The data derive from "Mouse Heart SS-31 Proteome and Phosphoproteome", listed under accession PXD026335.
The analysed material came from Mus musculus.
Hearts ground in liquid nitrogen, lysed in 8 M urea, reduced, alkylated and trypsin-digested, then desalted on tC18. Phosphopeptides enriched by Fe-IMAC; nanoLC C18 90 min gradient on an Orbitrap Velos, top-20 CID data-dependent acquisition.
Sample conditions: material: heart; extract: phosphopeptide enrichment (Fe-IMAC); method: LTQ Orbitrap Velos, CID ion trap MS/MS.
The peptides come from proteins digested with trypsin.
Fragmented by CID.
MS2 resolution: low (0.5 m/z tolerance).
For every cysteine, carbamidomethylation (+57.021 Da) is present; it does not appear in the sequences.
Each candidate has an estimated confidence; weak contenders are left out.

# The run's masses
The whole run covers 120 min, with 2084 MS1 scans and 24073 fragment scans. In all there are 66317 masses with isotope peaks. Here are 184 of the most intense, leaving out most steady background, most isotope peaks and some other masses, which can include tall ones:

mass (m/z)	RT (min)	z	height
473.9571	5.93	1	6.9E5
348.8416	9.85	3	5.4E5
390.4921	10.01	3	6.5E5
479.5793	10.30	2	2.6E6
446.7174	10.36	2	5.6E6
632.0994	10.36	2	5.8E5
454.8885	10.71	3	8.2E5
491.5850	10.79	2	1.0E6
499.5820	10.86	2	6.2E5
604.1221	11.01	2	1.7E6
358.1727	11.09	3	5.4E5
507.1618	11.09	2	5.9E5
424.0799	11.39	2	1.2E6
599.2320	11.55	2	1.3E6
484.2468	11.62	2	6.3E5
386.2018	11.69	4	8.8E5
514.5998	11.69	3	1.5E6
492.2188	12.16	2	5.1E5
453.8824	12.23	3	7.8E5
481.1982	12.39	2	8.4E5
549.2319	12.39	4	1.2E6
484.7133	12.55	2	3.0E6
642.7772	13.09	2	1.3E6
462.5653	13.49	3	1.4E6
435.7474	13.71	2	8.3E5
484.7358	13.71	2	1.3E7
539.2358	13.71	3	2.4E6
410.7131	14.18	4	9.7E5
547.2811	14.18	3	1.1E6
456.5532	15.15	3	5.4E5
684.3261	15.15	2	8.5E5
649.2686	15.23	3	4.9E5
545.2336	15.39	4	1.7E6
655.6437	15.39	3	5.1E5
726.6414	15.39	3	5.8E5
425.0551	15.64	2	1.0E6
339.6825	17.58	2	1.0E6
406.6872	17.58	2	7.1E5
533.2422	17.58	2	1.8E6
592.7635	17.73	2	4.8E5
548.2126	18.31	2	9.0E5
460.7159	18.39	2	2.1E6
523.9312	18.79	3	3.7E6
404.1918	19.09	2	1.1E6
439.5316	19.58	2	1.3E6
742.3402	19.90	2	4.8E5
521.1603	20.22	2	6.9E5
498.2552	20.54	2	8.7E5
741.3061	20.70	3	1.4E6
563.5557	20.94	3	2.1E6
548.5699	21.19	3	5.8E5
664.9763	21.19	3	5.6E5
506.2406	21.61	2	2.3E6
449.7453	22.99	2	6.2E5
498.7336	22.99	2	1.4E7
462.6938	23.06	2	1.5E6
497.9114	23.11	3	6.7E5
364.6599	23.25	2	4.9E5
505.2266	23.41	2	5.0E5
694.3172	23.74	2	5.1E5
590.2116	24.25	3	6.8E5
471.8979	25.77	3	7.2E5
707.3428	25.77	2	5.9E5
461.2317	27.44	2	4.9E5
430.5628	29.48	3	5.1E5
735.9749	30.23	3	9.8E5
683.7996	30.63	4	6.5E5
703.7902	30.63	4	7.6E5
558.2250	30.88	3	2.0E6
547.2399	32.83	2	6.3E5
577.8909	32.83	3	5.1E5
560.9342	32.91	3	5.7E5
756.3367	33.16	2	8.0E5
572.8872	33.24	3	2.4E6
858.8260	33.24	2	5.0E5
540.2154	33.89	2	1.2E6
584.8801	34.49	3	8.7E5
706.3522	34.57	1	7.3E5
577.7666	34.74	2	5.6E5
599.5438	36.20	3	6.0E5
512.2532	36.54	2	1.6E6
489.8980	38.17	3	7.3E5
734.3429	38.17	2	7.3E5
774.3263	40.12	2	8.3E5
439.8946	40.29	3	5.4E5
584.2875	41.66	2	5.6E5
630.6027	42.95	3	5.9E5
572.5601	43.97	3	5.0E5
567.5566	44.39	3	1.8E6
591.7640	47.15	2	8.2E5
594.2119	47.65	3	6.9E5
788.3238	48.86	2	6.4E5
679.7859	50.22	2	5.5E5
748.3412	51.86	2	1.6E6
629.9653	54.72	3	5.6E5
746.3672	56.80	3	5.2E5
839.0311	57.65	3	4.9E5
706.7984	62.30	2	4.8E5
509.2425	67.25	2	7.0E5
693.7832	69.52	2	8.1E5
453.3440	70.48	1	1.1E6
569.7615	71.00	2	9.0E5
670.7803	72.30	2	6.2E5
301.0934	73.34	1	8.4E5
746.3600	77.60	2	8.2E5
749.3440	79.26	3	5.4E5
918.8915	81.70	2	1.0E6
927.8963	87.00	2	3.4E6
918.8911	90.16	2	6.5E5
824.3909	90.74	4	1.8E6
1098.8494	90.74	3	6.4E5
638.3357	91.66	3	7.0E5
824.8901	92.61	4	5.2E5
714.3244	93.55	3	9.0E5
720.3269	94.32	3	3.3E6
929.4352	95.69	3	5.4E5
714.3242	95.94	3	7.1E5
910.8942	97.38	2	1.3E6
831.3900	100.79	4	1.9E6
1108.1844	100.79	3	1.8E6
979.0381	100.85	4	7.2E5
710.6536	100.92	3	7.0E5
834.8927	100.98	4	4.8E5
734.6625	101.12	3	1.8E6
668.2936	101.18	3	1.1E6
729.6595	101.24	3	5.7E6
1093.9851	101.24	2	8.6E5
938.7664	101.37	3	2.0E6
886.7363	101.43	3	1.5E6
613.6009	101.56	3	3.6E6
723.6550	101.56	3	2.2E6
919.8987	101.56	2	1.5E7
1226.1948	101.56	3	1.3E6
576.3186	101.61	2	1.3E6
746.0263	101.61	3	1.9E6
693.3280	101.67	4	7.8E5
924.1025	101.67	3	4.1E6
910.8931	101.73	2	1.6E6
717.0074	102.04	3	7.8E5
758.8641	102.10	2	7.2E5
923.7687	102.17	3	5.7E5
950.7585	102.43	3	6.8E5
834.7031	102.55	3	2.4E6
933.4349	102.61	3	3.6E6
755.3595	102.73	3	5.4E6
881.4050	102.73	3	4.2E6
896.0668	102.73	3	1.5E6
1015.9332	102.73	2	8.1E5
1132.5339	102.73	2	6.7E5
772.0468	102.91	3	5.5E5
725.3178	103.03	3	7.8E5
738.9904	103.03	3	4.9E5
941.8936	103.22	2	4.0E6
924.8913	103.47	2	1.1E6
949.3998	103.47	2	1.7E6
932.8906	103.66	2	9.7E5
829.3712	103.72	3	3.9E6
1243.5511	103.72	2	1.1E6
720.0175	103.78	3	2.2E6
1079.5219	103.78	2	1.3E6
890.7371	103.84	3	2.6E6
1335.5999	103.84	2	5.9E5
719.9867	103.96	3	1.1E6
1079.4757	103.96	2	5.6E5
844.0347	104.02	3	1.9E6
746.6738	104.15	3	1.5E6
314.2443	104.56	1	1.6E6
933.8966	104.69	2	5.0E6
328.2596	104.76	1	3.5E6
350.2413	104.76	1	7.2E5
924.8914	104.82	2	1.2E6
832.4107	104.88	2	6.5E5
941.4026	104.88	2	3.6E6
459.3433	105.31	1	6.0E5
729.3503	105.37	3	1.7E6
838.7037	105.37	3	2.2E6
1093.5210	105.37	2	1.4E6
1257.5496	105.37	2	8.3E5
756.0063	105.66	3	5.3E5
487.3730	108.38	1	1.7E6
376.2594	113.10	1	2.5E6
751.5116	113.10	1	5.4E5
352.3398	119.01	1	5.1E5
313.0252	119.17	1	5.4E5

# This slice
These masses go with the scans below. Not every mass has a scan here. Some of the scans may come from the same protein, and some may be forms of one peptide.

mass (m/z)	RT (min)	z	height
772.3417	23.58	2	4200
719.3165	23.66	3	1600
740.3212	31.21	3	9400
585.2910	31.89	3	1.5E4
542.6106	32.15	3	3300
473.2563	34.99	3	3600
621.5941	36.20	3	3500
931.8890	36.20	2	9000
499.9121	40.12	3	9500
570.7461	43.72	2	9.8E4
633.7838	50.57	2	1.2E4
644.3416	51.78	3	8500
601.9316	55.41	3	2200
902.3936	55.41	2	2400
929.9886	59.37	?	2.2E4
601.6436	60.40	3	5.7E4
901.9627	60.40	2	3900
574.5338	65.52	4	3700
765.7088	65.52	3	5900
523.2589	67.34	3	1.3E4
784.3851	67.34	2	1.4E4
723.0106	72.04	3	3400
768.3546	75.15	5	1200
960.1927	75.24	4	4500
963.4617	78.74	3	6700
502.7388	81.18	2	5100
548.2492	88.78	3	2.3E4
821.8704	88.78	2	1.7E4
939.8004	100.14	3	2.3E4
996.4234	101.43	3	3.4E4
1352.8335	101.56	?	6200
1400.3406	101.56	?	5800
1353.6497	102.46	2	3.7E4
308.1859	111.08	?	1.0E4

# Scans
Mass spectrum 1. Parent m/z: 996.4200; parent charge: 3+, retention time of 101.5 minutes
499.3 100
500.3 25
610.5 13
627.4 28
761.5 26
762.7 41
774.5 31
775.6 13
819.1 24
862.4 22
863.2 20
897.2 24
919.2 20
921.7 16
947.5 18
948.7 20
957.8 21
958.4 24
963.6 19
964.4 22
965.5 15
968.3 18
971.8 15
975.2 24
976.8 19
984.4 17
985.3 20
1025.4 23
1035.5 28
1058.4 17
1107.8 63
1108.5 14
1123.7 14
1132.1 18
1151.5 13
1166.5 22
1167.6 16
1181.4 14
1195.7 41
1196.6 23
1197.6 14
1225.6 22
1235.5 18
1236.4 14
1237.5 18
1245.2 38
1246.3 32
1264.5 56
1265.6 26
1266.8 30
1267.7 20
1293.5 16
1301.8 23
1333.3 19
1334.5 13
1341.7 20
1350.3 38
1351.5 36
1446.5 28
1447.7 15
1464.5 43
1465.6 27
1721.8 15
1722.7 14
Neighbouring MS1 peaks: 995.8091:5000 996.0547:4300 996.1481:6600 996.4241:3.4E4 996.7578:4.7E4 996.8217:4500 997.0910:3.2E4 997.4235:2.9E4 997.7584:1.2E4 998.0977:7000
Fragment ions: y5 = 499.3, y6 = 627.4, y7 = 774.5, y8 = 921.7, y9 = 1035.5, y10 = 1195.7, y11 = 1266.8, y14²⁺ = 762.7, y15²⁺ = 819.1, y16²⁺ = 862.4, y17²⁺ = 919.2, y24²⁺ = 1301.8, b12 = 1151.5, b13 = 1264.5, b15 = 1464.5, b16²⁺ = 761.5, b18 = 1721.8, b19²⁺ = 897.2, b20²⁺ = 976.8, b22²⁺ = 1107.8, b24²⁺ = 1245.2, b25²⁺ = 1293.5, b26²⁺ = 1350.3, b13-H3PO4 = 1166.5, b21-H3PO4²⁺ = 985.3, b23-H3PO4²⁺ or y21-H2O²⁺ = 1132.1, b23²⁺ or y22-NH3²⁺ = 1181.4, y5 M+1 = 500.3, y7 M+1 = 775.6, b13-H3PO4 M+1 = 1167.6, y10 M+1 = 1196.6, b13 M+1 = 1265.6, y11 M+1 = 1267.7, b15 M+1 = 1465.6, b18 M+1 = 1722.7
Likeliest peptide: AGGAES[Phospho]GPEEDALSLGAEACNFM[Oxidation]QPLGGR
Certainty: 99%

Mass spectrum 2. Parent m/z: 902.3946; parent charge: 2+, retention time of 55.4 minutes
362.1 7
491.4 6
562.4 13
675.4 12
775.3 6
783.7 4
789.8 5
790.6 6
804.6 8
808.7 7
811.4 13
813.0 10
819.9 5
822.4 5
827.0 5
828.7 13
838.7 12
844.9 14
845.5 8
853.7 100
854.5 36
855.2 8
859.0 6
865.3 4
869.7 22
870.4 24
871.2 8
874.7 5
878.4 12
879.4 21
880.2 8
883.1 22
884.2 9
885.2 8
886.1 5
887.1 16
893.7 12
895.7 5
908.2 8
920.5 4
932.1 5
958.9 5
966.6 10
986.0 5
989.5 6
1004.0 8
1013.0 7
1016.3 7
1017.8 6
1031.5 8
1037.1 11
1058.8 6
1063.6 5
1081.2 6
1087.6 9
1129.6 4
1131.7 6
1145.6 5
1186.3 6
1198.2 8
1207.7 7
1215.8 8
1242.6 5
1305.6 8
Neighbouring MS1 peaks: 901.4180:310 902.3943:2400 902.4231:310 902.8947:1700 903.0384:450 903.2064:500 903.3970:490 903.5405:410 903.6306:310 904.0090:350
Fragment ions: y4 = 491.4, y5 = 562.4, y6 = 675.4, y9 = 966.6, y12 = 1305.6, b11 = 1129.6, b12 = 1242.6, y8-NH3 = 878.4, y10-H2O = 1063.6, y12-H3PO4 = 1207.7, b9-H3PO4 = 811.4, b11-H3PO4 = 1031.5, b13-H3PO4 = 1215.8, y15²⁺ or y7 = 838.7, prec-H3PO4²⁺ = 853.7, prec-H2O²⁺ = 893.7
Likeliest peptide: AGLEQGS[Phospho]DAGYLAESQK
Certainty: 99%

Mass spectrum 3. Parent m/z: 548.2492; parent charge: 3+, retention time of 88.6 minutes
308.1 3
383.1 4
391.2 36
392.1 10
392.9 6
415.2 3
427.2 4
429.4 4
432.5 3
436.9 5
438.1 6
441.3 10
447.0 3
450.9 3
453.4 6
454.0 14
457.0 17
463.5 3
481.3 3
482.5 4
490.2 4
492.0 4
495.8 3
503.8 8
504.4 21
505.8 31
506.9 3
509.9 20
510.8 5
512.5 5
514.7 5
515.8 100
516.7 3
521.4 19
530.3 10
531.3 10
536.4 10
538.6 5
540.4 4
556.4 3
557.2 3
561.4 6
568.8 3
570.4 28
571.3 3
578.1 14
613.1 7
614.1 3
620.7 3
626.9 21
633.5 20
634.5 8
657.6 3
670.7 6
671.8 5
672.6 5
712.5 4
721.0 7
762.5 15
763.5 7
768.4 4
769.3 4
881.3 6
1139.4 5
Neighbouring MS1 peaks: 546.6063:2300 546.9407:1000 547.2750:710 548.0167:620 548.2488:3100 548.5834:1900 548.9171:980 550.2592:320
Fragment ions: y3 = 391.2, y4 = 504.4, y5 = 633.5, y6 = 762.5, y11²⁺ = 721.0, b6 = 768.4, b7²⁺ = 441.3, b8²⁺ = 505.8, b9²⁺ = 570.4, b10²⁺ = 626.9, b8-H3PO4²⁺ = 457.0, b9-H3PO4²⁺ = 521.4, b10-H3PO4²⁺ = 578.1, prec-H3PO4³⁺ = 515.8, y3 M+1 = 392.1, y5 M+1 = 634.5, y6 M+1 = 763.5
Likeliest peptide: SDLS[Phospho]RELEEISER
Certainty: 95%
Next best: S[Phospho]DLSRELEEISER, probability 5%
The doubt is over which residue is modified.

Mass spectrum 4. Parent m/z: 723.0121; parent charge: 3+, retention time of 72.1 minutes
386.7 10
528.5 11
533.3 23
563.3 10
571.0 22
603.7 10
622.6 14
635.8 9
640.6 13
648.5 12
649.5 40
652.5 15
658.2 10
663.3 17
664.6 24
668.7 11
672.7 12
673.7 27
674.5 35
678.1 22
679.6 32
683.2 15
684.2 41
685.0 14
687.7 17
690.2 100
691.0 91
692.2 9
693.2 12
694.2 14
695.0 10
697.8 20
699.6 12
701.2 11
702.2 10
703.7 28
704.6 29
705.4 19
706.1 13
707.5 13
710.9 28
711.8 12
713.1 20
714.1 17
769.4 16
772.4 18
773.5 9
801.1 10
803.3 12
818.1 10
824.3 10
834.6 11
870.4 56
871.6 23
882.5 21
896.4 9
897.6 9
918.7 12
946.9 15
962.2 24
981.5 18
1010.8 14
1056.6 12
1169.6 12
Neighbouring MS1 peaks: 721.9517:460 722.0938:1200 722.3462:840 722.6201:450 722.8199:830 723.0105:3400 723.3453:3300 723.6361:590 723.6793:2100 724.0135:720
Fragment ions: y4 = 533.3, y7 = 870.4, b9²⁺ = 528.5, b11²⁺ = 649.5, b12²⁺ = 678.1, b14²⁺ = 818.1, b15²⁺ = 882.5, y7-H3PO4 = 772.4, y7-H3PO4 M+1 = 773.5
Likeliest peptide: VKLEQQVDDLEGS[Phospho]LEQEK
Certainty: 99%

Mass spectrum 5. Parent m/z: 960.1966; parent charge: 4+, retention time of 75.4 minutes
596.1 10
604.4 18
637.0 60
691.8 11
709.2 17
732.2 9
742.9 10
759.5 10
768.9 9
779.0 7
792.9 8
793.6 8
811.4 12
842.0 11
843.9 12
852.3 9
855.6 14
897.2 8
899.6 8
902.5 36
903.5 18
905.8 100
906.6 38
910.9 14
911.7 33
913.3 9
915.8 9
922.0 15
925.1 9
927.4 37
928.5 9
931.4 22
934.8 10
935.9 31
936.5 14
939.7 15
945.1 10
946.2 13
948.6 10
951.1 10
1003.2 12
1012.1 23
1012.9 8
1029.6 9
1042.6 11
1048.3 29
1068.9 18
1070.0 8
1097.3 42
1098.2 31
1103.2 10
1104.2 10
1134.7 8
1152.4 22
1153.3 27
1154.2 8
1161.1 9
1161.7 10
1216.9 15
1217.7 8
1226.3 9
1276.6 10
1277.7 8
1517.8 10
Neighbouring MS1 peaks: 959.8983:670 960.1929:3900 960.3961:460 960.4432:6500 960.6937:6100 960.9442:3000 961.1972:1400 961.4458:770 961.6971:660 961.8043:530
Fragment ions: y12²⁺ = 596.1, y16²⁺ = 842.0, y19³⁺ = 637.0, y20²⁺ = 1012.1, y21²⁺ = 1068.9, y22²⁺ = 1097.3, y23²⁺ = 1161.1, b7 = 902.5, b11 = 1276.6, b13 = 1517.8, b13²⁺ = 759.5, y22-H3PO4²⁺ = 1048.3, b16-H2O²⁺ = 899.6, y18²⁺ or y19-H3PO4²⁺ = 905.8, prec-H3PO4⁴⁺ = 935.9, b7 M+1 = 903.5, b11 M+1 = 1277.7
Likeliest peptide: DWRDETVGTTDLQQGIDPGAVS[Phospho]PEPGKDHAAQGPGR
Certainty: 90%

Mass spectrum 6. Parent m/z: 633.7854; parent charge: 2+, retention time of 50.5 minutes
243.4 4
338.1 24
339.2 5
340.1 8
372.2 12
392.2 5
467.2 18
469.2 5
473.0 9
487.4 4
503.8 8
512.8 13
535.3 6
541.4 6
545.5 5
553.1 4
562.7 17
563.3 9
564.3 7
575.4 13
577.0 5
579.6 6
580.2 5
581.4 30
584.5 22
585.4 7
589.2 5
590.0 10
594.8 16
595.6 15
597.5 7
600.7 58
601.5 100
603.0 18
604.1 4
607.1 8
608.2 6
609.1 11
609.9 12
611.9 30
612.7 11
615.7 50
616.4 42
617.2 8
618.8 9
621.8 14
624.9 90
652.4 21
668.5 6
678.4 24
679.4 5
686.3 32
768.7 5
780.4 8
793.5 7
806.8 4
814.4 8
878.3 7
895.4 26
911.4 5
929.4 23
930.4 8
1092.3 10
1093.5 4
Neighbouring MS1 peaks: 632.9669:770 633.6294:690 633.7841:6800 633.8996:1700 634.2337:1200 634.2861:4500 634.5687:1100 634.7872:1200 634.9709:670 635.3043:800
Fragment ions: y2 = 338.1, y3 = 467.2, y4 = 581.4, y5 = 652.4, y6 = 780.4, y7 = 895.4, y8²⁺ = 512.8, b3 = 372.2, b6 = 686.3, b8 = 929.4, y4-H2O = 563.3, y7-NH3 = 878.3, b4-H2O = 469.2, b6-H2O = 668.5, b8-H2O = 911.4, prec-H2O²⁺ = 624.9, b8 M+1 = 930.4
Likeliest peptide: [Formyl]-TLEDQANEYR
Certainty: 90%

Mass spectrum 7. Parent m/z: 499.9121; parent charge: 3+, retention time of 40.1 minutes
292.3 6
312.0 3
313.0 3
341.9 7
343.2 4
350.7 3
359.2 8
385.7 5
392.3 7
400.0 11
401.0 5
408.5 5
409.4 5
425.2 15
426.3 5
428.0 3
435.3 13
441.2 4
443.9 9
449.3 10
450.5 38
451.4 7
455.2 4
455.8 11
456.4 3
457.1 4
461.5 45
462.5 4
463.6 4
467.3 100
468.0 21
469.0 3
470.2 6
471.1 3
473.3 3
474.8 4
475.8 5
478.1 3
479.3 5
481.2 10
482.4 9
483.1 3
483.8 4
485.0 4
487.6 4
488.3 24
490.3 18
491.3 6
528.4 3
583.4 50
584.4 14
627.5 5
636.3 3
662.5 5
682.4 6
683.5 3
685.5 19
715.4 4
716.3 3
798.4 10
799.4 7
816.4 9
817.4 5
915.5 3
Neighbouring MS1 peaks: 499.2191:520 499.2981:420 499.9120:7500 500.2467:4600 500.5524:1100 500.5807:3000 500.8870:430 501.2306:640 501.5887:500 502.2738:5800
Fragment ions: y3 = 425.2, y5 = 583.4, y6 = 682.4, y7²⁺ = 392.3, y12²⁺ = 685.5, b6 = 715.4, b7 = 816.4, b8 = 915.5, b7-H2O = 798.4, b7-H2O²⁺ = 400.0, b8-H2O²⁺ = 449.3, b10-H3PO4²⁺ = 488.3, prec-H3PO4³⁺ = 467.3, y3 M+1 = 426.3, y5 M+1 = 584.4, y6 M+1 = 683.5
Likeliest peptide: KGSS[Phospho]FQTVSALHR
Certainty: 50%
Next best: KGS[Phospho]SFQTVSALHR, probability 50%
The doubt is over which residue is modified.

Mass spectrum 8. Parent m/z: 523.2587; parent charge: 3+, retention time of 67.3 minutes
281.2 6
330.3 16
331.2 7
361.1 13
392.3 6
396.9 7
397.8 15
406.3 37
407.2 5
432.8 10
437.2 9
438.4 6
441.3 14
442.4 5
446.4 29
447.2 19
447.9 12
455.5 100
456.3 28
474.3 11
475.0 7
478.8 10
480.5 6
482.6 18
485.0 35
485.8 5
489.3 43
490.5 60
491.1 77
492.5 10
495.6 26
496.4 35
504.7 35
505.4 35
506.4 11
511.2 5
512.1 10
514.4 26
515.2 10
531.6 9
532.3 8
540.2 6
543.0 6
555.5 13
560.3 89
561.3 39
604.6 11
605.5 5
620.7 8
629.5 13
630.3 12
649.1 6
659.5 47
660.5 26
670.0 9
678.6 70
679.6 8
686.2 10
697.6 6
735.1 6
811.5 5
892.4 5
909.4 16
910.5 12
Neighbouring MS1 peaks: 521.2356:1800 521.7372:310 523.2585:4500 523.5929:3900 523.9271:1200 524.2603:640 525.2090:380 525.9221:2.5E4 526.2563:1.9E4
Fragment ions: y2 = 361.1, y3 = 489.3, y4 = 560.3, y5 = 659.5, y5²⁺ = 330.3, y11²⁺ = 678.6, y12²⁺ = 735.1, b8 = 909.4, b8²⁺ = 455.5, b9²⁺ = 504.7, b11²⁺ = 604.6, b12²⁺ = 697.6, y11-H3PO4²⁺ = 629.5, b8-H3PO4 = 811.5, b8-NH3 = 892.4, b8-H3PO4²⁺ = 406.3, b8-H2O²⁺ = 446.4, b11-H3PO4²⁺ = 555.5, y4 M+1 = 561.3, y5 M+1 = 660.5
Likeliest peptide: VLS[Phospho]KANSEVAQWR
Certainty: 95%
Next best: VLSKANS[Phospho]EVAQWR, probability 5%
The doubt is over which residue is modified.

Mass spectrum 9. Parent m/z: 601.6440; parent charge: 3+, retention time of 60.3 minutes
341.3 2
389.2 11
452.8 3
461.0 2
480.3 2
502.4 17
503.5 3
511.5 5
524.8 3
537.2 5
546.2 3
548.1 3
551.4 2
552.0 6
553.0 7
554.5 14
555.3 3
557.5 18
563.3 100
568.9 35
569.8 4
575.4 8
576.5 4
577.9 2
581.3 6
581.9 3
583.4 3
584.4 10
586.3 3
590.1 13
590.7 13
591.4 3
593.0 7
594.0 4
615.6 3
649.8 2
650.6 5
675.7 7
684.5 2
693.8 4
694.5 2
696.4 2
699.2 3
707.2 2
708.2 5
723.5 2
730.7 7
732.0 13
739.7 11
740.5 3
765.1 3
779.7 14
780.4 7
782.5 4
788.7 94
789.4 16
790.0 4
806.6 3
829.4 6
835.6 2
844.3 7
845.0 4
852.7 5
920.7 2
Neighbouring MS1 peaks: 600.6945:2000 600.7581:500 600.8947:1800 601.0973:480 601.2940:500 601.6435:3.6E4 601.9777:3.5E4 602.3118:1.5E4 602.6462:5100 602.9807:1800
Fragment ions: y3 = 389.2, y4 = 502.4, y6 = 782.5, y9²⁺ = 563.3, y12²⁺ = 732.0, y13²⁺ = 788.7, b3 = 341.3, b7 = 806.6, y9-H2O²⁺ = 554.5, y13-H3PO4²⁺ = 739.7, b7-NH3 = 789.4, prec-H3PO4³⁺ = 568.9, y4 M+1 = 503.5
Likeliest peptide: VQLLHSQNTS[Phospho]LINQK
Certainty: 85%
Next best: VQLLHSQNT[Phospho]SLINQK, probability 10%
The doubt is over which residue is modified.

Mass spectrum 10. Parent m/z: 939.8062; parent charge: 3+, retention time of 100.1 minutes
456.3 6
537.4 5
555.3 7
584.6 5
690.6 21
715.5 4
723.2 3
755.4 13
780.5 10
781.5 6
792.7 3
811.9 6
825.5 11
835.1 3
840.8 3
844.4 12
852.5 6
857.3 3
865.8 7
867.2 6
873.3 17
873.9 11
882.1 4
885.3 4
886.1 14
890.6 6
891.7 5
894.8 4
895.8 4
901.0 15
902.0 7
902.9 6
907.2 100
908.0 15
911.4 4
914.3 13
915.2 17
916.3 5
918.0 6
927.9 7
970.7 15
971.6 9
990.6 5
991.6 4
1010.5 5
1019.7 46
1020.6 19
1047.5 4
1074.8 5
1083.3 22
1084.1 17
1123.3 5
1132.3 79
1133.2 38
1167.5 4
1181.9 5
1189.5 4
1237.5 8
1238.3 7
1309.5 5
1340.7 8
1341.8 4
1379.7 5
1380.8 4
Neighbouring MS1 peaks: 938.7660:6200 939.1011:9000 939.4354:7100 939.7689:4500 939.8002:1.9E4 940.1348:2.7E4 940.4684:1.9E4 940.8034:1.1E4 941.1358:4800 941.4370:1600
Fragment ions: y4 = 456.3, y7 = 715.5, y8 = 852.5, y11 = 1167.5, y13 = 1379.7, y13²⁺ = 690.6, y16²⁺ = 886.1, y17²⁺ = 914.3, y19²⁺ = 1019.7, y21²⁺ = 1132.3, y21³⁺ = 755.4, y23²⁺ = 1237.5, y24³⁺ = 844.4, y25³⁺ = 873.3, b6 = 555.3, b8 = 780.5, b10 = 990.6, b11 = 1047.5, b14-H3PO4 = 1340.7, y19-H3PO4²⁺ or y18²⁺ = 970.7, y21-H3PO4²⁺ or y20²⁺ = 1083.3, prec-H3PO4³⁺ = 907.2, b8 M+1 = 781.5, b14-H3PO4 M+1 = 1341.8, y13 M+1 = 1380.8
Likeliest peptide: LSSGPLPQPLGPLT[Phospho]PDSDIHSGDALPR
Certainty: 90%

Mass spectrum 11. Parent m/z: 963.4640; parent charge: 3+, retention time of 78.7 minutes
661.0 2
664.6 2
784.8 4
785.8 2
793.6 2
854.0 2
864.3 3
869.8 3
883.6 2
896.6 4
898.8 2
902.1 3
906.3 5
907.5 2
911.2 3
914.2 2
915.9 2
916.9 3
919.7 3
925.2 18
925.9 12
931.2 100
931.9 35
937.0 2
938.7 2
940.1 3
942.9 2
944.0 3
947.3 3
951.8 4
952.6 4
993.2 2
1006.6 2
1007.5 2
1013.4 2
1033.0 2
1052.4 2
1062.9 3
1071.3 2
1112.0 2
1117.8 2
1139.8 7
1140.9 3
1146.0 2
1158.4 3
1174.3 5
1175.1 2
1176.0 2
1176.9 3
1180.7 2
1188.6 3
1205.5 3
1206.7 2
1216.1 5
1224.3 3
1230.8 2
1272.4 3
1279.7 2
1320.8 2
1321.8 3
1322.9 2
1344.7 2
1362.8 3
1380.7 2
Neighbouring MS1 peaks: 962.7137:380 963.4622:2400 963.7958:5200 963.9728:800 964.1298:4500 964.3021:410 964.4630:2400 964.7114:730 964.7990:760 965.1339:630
Fragment ions: y7 = 883.6, y21²⁺ = 1224.3, b11 = 1205.5, b12²⁺ = 661.0, y14-H3PO4²⁺ = 793.6, b23-H3PO4²⁺ = 1272.4, prec-H3PO4³⁺ = 931.2, b11 M+1 = 1206.7
Likeliest peptide: ALQEAHQQALDDLQAEEDKVNT[Phospho]LTK
Certainty: 50%
Next best: ALQEAHQQALDDLQAEEDKVNTLT[Phospho]K, probability 45%
The doubt is over which residue is modified.

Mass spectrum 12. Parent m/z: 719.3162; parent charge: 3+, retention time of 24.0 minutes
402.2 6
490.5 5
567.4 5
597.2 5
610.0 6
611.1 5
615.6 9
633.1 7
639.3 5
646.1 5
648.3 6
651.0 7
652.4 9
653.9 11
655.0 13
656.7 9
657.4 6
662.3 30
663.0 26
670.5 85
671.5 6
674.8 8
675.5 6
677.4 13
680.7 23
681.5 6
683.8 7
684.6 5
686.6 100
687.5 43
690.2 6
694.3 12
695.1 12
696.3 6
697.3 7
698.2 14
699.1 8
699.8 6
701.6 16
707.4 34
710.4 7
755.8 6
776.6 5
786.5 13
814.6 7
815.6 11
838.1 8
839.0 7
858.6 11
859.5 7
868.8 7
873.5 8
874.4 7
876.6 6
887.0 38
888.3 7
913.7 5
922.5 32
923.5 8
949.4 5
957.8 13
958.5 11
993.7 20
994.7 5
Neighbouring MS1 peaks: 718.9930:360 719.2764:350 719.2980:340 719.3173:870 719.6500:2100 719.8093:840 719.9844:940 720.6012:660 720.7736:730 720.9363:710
Fragment ions: y13²⁺ = 786.5, y15²⁺ = 858.6, y16²⁺ = 887.0, y17²⁺ = 922.5, y17³⁺ = 615.6, y18²⁺ = 957.8, y19²⁺ = 993.7, y17-H3PO4²⁺ = 873.5, prec-H3PO4³⁺ = 686.6
Likeliest peptide: VAAAAGSGPSPPCS[Phospho]PGHDRER
Certainty: 90%
Next best: VAAAAGSGPS[Phospho]PPCSPGHDRER, probability 5%
The doubt is over which residue is modified.

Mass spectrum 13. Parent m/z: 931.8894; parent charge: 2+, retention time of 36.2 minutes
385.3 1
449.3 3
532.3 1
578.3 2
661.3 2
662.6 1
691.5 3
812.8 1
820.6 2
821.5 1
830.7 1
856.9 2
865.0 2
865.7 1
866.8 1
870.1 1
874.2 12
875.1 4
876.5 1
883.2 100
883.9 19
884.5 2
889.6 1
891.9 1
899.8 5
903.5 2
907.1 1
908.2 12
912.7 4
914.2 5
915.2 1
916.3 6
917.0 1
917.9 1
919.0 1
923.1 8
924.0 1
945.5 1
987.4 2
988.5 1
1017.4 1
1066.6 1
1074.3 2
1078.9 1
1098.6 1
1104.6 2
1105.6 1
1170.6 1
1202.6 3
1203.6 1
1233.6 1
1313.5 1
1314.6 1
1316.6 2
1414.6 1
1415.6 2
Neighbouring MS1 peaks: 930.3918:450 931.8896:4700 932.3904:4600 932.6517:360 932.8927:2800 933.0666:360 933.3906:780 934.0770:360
Fragment ions: y4 = 449.3, y5 = 578.3, y6 = 691.5, y8 = 987.4, y10 = 1202.6, y10-H3PO4 = 1104.6, b8-H3PO4 = 945.5, b11-H3PO4 = 1316.6, prec-H3PO4²⁺ = 883.2, prec-H2O²⁺ = 923.1, y8 M+1 = 988.5, y10-H3PO4 M+1 = 1105.6, y10 M+1 = 1203.6
Likeliest peptide: [Gln->pyro-Glu]-QKYEESQS[Phospho]ELESSQK
Certainty: 90%
Next best: [Gln->pyro-Glu]-QKYEES[Phospho]QSELESSQK, probability 10%
The doubt is over which residue is modified.

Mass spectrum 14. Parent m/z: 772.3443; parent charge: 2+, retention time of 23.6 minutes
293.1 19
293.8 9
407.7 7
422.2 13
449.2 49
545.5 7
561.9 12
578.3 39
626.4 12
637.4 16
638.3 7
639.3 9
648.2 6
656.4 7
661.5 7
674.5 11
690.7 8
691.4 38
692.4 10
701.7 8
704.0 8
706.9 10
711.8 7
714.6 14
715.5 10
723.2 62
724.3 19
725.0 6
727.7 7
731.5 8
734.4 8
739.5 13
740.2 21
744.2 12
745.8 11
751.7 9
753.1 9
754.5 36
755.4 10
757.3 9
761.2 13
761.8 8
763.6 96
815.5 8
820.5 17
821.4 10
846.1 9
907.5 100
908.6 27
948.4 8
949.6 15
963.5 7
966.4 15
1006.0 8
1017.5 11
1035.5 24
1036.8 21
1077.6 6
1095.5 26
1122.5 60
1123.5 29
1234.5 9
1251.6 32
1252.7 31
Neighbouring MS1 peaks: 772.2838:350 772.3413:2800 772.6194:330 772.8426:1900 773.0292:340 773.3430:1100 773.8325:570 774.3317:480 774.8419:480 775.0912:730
Against scan 13, this peptide measures about 319.09 Da lighter. Recurring here: that scan's y4, y5 and y6.
Fragment ions: y4 = 449.2, y5 = 578.3, y6 = 691.4, y7 = 820.5, y8 = 907.5, y9 = 1035.5, y10 = 1122.5, y10²⁺ = 561.9, y11 = 1251.6, y11²⁺ = 626.4, b2 = 293.1, b3 = 422.2, b5 = 637.4, b8 = 966.4, b9 = 1095.5, y9-H2O = 1017.5, b8-H2O = 948.4, b9-H2O = 1077.6, prec-H2O²⁺ = 763.6, b5 M+1 = 638.3, y6 M+1 = 692.4, y7 M+1 = 821.4, y8 M+1 = 908.6, y10 M+1 = 1123.5, y11 M+1 = 1252.7
Likeliest peptide: YEESQSELESSQK
Certainty: 99%

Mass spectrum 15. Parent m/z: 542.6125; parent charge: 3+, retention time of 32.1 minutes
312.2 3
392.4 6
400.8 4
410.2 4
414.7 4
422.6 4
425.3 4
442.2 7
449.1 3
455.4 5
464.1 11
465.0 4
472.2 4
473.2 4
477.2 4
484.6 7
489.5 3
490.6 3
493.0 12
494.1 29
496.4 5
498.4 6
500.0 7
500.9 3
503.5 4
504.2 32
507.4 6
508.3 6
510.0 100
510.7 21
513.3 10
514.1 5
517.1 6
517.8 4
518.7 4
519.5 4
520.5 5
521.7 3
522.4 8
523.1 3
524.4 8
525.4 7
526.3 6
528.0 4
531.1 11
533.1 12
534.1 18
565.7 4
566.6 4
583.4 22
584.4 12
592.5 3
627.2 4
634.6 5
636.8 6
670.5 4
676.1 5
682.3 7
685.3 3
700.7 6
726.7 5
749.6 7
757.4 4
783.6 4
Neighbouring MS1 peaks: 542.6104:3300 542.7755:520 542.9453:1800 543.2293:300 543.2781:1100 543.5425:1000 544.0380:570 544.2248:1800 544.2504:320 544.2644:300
Fragment ions: y2 = 312.2, y3 = 425.3, y4 = 496.4, y5 = 583.4, y6 = 682.3, b9²⁺ = 522.4, b9-H2O²⁺ = 513.3, b8-H2O²⁺ or b8-NH3²⁺ = 464.1, prec-H3PO4³⁺ = 510.0
Likeliest peptide: KKGSS[Phospho]FQTVSALHR
Certainty: 50%
Next best: KKGS[Phospho]SFQTVSALHR, probability 40%
The doubt is over which residue is modified.

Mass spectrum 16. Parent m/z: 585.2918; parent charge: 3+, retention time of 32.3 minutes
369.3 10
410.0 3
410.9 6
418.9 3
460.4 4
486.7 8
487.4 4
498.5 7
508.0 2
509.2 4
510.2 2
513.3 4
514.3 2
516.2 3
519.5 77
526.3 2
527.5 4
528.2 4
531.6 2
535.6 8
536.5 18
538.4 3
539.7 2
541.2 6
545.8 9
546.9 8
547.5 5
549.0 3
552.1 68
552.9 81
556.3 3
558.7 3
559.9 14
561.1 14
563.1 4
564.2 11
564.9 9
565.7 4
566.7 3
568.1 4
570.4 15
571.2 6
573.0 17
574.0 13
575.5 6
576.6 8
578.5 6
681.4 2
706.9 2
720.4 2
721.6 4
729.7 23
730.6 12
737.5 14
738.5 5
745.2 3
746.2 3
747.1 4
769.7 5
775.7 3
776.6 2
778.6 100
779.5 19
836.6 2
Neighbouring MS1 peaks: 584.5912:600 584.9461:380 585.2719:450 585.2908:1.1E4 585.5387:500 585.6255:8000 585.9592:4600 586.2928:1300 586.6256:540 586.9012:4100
Fragment ions: y7 = 737.5, y7²⁺ = 369.3, y14²⁺ = 778.6, y14³⁺ = 519.5, b8 = 836.6, b14-H3PO4²⁺ = 706.9, y13²⁺ or y14-H3PO4²⁺ = 729.7, prec-H3PO4³⁺ = 552.9, y7 M+1 = 738.5
Likeliest peptide: TPPPM[Oxidation]APKT[Phospho]PPPTTPK
Certainty: 85%

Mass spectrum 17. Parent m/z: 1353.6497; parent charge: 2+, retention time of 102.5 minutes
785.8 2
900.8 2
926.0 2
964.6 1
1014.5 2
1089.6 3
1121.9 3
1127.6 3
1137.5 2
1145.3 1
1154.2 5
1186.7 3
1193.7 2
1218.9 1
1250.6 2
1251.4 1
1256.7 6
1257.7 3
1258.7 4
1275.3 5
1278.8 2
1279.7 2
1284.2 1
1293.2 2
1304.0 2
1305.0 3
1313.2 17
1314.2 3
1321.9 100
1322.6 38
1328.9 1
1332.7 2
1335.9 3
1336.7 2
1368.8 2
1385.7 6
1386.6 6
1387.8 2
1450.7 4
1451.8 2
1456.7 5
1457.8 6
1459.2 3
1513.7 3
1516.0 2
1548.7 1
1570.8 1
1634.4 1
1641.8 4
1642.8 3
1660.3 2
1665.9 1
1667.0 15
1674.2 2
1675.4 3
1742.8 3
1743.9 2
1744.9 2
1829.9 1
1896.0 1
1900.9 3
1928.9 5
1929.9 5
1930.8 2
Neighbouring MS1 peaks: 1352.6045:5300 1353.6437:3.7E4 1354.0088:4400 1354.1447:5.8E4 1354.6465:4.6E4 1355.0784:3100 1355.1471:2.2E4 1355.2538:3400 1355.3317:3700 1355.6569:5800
Fragment ions: y11 = 1193.7, y13 = 1321.9, y14 = 1450.7, y20²⁺ = 1089.6, y21²⁺ = 1154.2, y23²⁺ = 1275.3, b8 = 1014.5, b9 = 1127.6, b10 = 1256.7, b11 = 1385.7, b12 = 1456.7, b13 = 1513.7, b14 = 1570.8, b15 = 1641.8, b16 = 1742.8, b17 = 1829.9, b18 = 1928.9, a18 = 1900.9, b10 M+1 = 1257.7, b11 M+1 = 1386.6, y14 M+1 = 1451.8, b15 M+1 = 1642.8, b16 M+1 = 1743.9, b18 M+1 = 1929.9
Likeliest peptide: [Formyl]-ELEEISERLEEAGGATSVQIEM[Oxidation]NK
Certainty: 85%

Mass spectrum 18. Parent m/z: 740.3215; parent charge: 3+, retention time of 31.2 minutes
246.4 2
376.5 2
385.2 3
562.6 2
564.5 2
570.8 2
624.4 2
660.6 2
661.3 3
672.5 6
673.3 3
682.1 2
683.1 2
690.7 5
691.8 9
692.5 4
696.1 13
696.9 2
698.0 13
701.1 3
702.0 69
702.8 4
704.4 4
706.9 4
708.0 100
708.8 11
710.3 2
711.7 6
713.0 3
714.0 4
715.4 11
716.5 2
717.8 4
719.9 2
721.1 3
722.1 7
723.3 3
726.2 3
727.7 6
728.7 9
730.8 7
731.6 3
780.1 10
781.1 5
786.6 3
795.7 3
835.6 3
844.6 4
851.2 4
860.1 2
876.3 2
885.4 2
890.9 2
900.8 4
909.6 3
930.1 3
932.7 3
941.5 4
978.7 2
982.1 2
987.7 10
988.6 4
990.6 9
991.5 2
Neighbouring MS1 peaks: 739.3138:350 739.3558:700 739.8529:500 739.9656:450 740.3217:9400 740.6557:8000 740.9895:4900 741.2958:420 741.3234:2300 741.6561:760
Fragment ions: y7 = 885.4, y11²⁺ = 672.5, y13²⁺ = 780.1, y16²⁺ = 990.6, b5 = 661.3, b7 = 876.3, b16²⁺ = 987.7, y16-H3PO4²⁺ = 941.5, b3-H2O = 385.2, prec-H3PO4³⁺ = 708.0
Likeliest peptide: [Gln->pyro-Glu]-QKYEESQSELESS[Phospho]QKEAR
Certainty: 50%
Next best: [Gln->pyro-Glu]-QKYEESQSELES[Phospho]SQKEAR, probability 45%
The doubt is over which residue is modified.

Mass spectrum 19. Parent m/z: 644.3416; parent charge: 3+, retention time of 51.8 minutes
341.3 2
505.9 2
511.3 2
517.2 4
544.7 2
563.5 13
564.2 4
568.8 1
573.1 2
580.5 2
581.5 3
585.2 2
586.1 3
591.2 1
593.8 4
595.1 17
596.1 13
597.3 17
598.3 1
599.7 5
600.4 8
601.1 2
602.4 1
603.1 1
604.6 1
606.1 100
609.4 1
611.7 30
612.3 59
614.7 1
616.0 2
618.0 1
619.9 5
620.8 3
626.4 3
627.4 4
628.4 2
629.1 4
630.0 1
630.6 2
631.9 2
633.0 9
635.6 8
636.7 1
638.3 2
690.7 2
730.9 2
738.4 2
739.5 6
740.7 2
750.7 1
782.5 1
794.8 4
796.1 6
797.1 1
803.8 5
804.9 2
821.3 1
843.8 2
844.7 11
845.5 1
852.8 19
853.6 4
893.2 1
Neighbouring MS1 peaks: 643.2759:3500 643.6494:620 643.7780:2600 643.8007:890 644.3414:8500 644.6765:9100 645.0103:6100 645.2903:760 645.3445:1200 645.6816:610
Compared with scan 9, this peptide measures about 128.09 Da heavier. Shifted by that mass, divided by the ion's charge: that scan's y3 to 517.2 (y4 here), y9²⁺ to 627.4 (y10²⁺ here), y12²⁺ to 796.1 (y13²⁺ here), y13²⁺ to 852.8 (y14²⁺ here).
Fragment ions: y4 = 517.2, y10²⁺ = 627.4, y12²⁺ = 739.5, y13²⁺ = 796.1, y14²⁺ = 852.8, b10²⁺ = 595.1, prec-H3PO4³⁺ = 611.7
Likeliest peptide: VQLLHSQNTS[Phospho]LINQKK
Certainty: 80%
Next best: VQLLHSQNT[Phospho]SLINQKK, probability 10%; VQLLHS[Phospho]QNTSLINQKK, probability 5%
The doubt is over which residue is modified.

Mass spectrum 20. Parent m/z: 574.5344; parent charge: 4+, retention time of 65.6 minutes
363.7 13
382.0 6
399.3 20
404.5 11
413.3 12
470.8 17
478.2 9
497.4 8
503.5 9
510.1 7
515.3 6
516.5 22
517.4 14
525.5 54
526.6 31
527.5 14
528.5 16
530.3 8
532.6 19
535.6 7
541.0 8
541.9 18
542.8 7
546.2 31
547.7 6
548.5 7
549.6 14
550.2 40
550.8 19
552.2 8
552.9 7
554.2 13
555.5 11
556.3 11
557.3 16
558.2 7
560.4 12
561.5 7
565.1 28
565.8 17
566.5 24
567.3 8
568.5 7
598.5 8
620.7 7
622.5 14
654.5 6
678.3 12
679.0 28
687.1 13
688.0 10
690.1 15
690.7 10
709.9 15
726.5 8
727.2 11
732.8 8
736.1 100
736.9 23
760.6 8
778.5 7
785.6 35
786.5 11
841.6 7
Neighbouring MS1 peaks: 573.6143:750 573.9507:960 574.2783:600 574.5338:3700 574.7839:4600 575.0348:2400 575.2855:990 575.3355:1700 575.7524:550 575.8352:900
Fragment ions: y10²⁺ = 620.7, y12²⁺ = 736.1, y13²⁺ = 785.6, b5 = 598.5, b6 = 726.5, b6²⁺ = 363.7, b7²⁺ = 413.3, b8²⁺ = 470.8, b9²⁺ = 528.5, y11²⁺ or b12²⁺ = 678.3, prec-H3PO4⁴⁺ = 550.2
Likeliest peptide: VKLEQQVDDLEGS[Phospho]LEQEKK
Certainty: 99%

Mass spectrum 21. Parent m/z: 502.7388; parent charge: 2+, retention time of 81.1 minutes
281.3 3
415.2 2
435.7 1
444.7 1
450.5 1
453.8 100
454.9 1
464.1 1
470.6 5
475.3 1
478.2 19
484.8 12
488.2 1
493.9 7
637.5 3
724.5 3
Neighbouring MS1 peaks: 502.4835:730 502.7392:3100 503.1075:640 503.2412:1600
Fragment ions: y5 = 637.5, y6 = 724.5, b2 = 281.3, prec-H3PO4²⁺ = 453.8, prec-H2O²⁺ = 493.9
Likeliest peptide: S[Phospho]LSTELFK
Certainty: 40%
Next best: S[Phospho]LSTEIFK, probability 40%
Leucine and isoleucine cannot be told apart here.

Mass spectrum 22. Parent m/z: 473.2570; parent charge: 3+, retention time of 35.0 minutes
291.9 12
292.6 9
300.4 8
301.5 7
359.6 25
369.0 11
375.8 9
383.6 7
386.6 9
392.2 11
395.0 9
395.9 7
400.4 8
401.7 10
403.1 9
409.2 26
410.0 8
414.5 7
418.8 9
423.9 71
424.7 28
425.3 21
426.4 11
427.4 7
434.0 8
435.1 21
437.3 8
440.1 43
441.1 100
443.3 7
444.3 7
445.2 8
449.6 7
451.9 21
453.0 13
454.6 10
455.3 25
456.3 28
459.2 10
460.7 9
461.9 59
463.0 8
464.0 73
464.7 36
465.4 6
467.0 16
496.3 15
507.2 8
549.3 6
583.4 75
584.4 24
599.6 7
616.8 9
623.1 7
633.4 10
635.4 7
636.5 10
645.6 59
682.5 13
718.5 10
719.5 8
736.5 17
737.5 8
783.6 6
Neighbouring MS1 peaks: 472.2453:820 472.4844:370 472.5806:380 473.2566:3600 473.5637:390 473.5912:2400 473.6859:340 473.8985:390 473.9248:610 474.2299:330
Fragment ions: y3 = 425.3, y4 = 496.3, y5 = 583.4, y6 = 682.5, y7 = 783.6, y7²⁺ = 392.2, y8²⁺ = 456.3, y11²⁺ = 616.8, y12²⁺ = 645.6, b5 = 507.2, b6 = 635.4, b7 = 736.5, b7²⁺ = 369.0, b9²⁺ = 461.9, y5 M+1 = 584.4, b7 M+1 = 737.5
Likeliest peptide: KGSSFQTVSALHR
Certainty: 99%

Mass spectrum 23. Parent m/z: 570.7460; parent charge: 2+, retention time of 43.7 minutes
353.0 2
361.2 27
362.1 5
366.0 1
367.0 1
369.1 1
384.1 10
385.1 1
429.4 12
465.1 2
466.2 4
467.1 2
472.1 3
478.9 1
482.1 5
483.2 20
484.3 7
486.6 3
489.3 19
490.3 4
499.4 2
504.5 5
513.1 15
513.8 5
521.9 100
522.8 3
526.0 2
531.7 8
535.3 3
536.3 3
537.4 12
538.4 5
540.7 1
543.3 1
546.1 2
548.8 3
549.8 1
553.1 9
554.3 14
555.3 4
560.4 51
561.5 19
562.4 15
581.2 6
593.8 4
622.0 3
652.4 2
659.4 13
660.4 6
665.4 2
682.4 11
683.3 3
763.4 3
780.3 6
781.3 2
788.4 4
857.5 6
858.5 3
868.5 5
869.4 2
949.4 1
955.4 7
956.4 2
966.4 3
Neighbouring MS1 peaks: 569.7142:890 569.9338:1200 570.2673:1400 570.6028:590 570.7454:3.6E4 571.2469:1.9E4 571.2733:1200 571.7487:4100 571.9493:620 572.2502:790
Against scan 8, the neutral mass is about 427.28 Da lighter. The peaks in common include that scan's y2, y3, y4 and y5. Moved by the same mass: that scan's b8 to 482.1 (b4 here).
Fragment ions: y2 = 361.2, y3 = 489.3, y4 = 560.4, y5 = 659.4, y6 = 788.4, y7 = 955.4, y8²⁺ = 535.3, b4 = 482.1, b5 = 581.2, b6 = 652.4, b7 = 780.3, b8 = 966.4, y7-H3PO4 = 857.5, y7-H3PO4²⁺ = 429.4, b4-H3PO4 = 384.1, b5-H3PO4 = 483.2, b6-H3PO4 = 554.3, b7-H3PO4 = 682.4, b7-NH3 = 763.4, b8-H3PO4 = 868.5, prec-H3PO4²⁺ = 521.9, y2 M+1 = 362.1, b4-H3PO4 M+1 = 385.1, b5-H3PO4 M+1 = 484.3, y3 M+1 = 490.3, b6-H3PO4 M+1 = 555.3, y4 M+1 = 561.5, y5 M+1 = 660.4, b7-H3PO4 M+1 = 683.3, b7 M+1 = 781.3, y7-H3PO4 M+1 = 858.5, b8-H3PO4 M+1 = 869.4, y7 M+1 = 956.4
Likeliest peptide: ANS[Phospho]EVAQWR
Certainty: 99%

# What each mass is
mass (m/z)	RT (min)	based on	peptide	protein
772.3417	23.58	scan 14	YEESQSELESSQK	Myh6 (or a close relative)
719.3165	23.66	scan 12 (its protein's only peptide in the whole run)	VAAAAGSGPSPPCS[Phospho]PGHDRER (site uncertain)	Pi4k2a (rests on one peptide)
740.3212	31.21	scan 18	[Gln->pyro-Glu]-QKYEESQSELESS[Phospho]QKEAR (site uncertain)	Myh6 (or a close relative)
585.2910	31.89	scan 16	TPPPM[Oxidation]APKT[Phospho]PPPTTPK	Synpo2l
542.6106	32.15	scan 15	KKGSS[Phospho]FQTVSALHR (site uncertain)	Myh6 (or a close relative)
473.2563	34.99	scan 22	KGSSFQTVSALHR	Myh6 (or a close relative)
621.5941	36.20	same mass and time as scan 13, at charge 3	[Gln->pyro-Glu]-QKYEESQS[Phospho]ELESSQK (site uncertain)	Myh6 (or a close relative)
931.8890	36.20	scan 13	[Gln->pyro-Glu]-QKYEESQS[Phospho]ELESSQK (site uncertain)	Myh6 (or a close relative)
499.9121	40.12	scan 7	KGSS[Phospho]FQTVSALHR (site uncertain)	Myh6 (or a close relative)
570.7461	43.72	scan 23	ANS[Phospho]EVAQWR	Myh6 (or a close relative)
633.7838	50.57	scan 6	[Formyl]-TLEDQANEYR	Myh6
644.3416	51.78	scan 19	VQLLHSQNTS[Phospho]LINQKK (site uncertain)	Myh6 (or a close relative)
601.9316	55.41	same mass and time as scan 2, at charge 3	AGLEQGS[Phospho]DAGYLAESQK	Hadha
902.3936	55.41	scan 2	AGLEQGS[Phospho]DAGYLAESQK	Hadha
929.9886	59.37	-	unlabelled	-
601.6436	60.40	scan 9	VQLLHSQNTS[Phospho]LINQK (site uncertain)	Myh6 (or a close relative)
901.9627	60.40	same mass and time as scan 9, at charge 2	VQLLHSQNTS[Phospho]LINQK (site uncertain)	Myh6 (or a close relative)
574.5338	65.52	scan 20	VKLEQQVDDLEGS[Phospho]LEQEKK	Myh6 (or a close relative)
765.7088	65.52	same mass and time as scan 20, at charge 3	VKLEQQVDDLEGS[Phospho]LEQEKK	Myh6 (or a close relative)
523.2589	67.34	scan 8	VLS[Phospho]KANSEVAQWR (site uncertain)	Myh6 (or a close relative)
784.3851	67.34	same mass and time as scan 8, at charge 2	VLS[Phospho]KANSEVAQWR (site uncertain)	Myh6 (or a close relative)
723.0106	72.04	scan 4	VKLEQQVDDLEGS[Phospho]LEQEK	Myh6 (or a close relative)
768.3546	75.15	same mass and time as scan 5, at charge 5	DWRDETVGTTDLQQGIDPGAVS[Phospho]PEPGKDHAAQGPGR	Mylk3
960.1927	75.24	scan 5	DWRDETVGTTDLQQGIDPGAVS[Phospho]PEPGKDHAAQGPGR	Mylk3
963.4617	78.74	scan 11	ALQEAHQQALDDLQAEEDKVNT[Phospho]LTK (site uncertain)	Myh6 (or a close relative)
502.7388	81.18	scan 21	S[Phospho]LSTELFK (I or L uncertain)	Myh6 (or a close relative)
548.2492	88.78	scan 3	SDLS[Phospho]RELEEISER (site uncertain)	Myh6 (or a close relative)
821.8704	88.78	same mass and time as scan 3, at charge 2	SDLS[Phospho]RELEEISER (site uncertain)	Myh6 (or a close relative)
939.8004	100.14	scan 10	LSSGPLPQPLGPLT[Phospho]PDSDIHSGDALPR	Mylk3
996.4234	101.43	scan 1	AGGAES[Phospho]GPEEDALSLGAEACNFM[Oxidation]QPLGGR	Synpo2l
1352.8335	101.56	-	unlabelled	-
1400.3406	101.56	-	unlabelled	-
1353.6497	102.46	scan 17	[Formyl]-ELEEISERLEEAGGATSVQIEM[Oxidation]NK	Myh6 (or a close relative)
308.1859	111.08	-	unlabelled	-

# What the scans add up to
- Scans 1 and 16: 2 peptides of Synaptopodin 2-like protein (Synpo2l, Q8BWB1). These scans cover residues 662-690 and 702-717 of its 975 residues.
- Scans 3, 4, 6, 7, 8, 9, 11, 13, 14, 15, 17, 18, 19, 20, 21, 22 and 23: 16 peptides of Myosin-6 (Myh6, Q02566). These scans cover residues 641-654, 1000-1024, 1027-1045, 1139-1167, 1253-1262, 1362-1374, 1460-1485 and 1715-1730 of its 1938 residues. 15 of the peptides could also come from a close relative.
- Scans 5 and 10: 2 peptides of Myosin light chain kinase 3 (Mylk3, Q3UIZ8). These scans cover residues 304-330 and 411-446 of its 795 residues.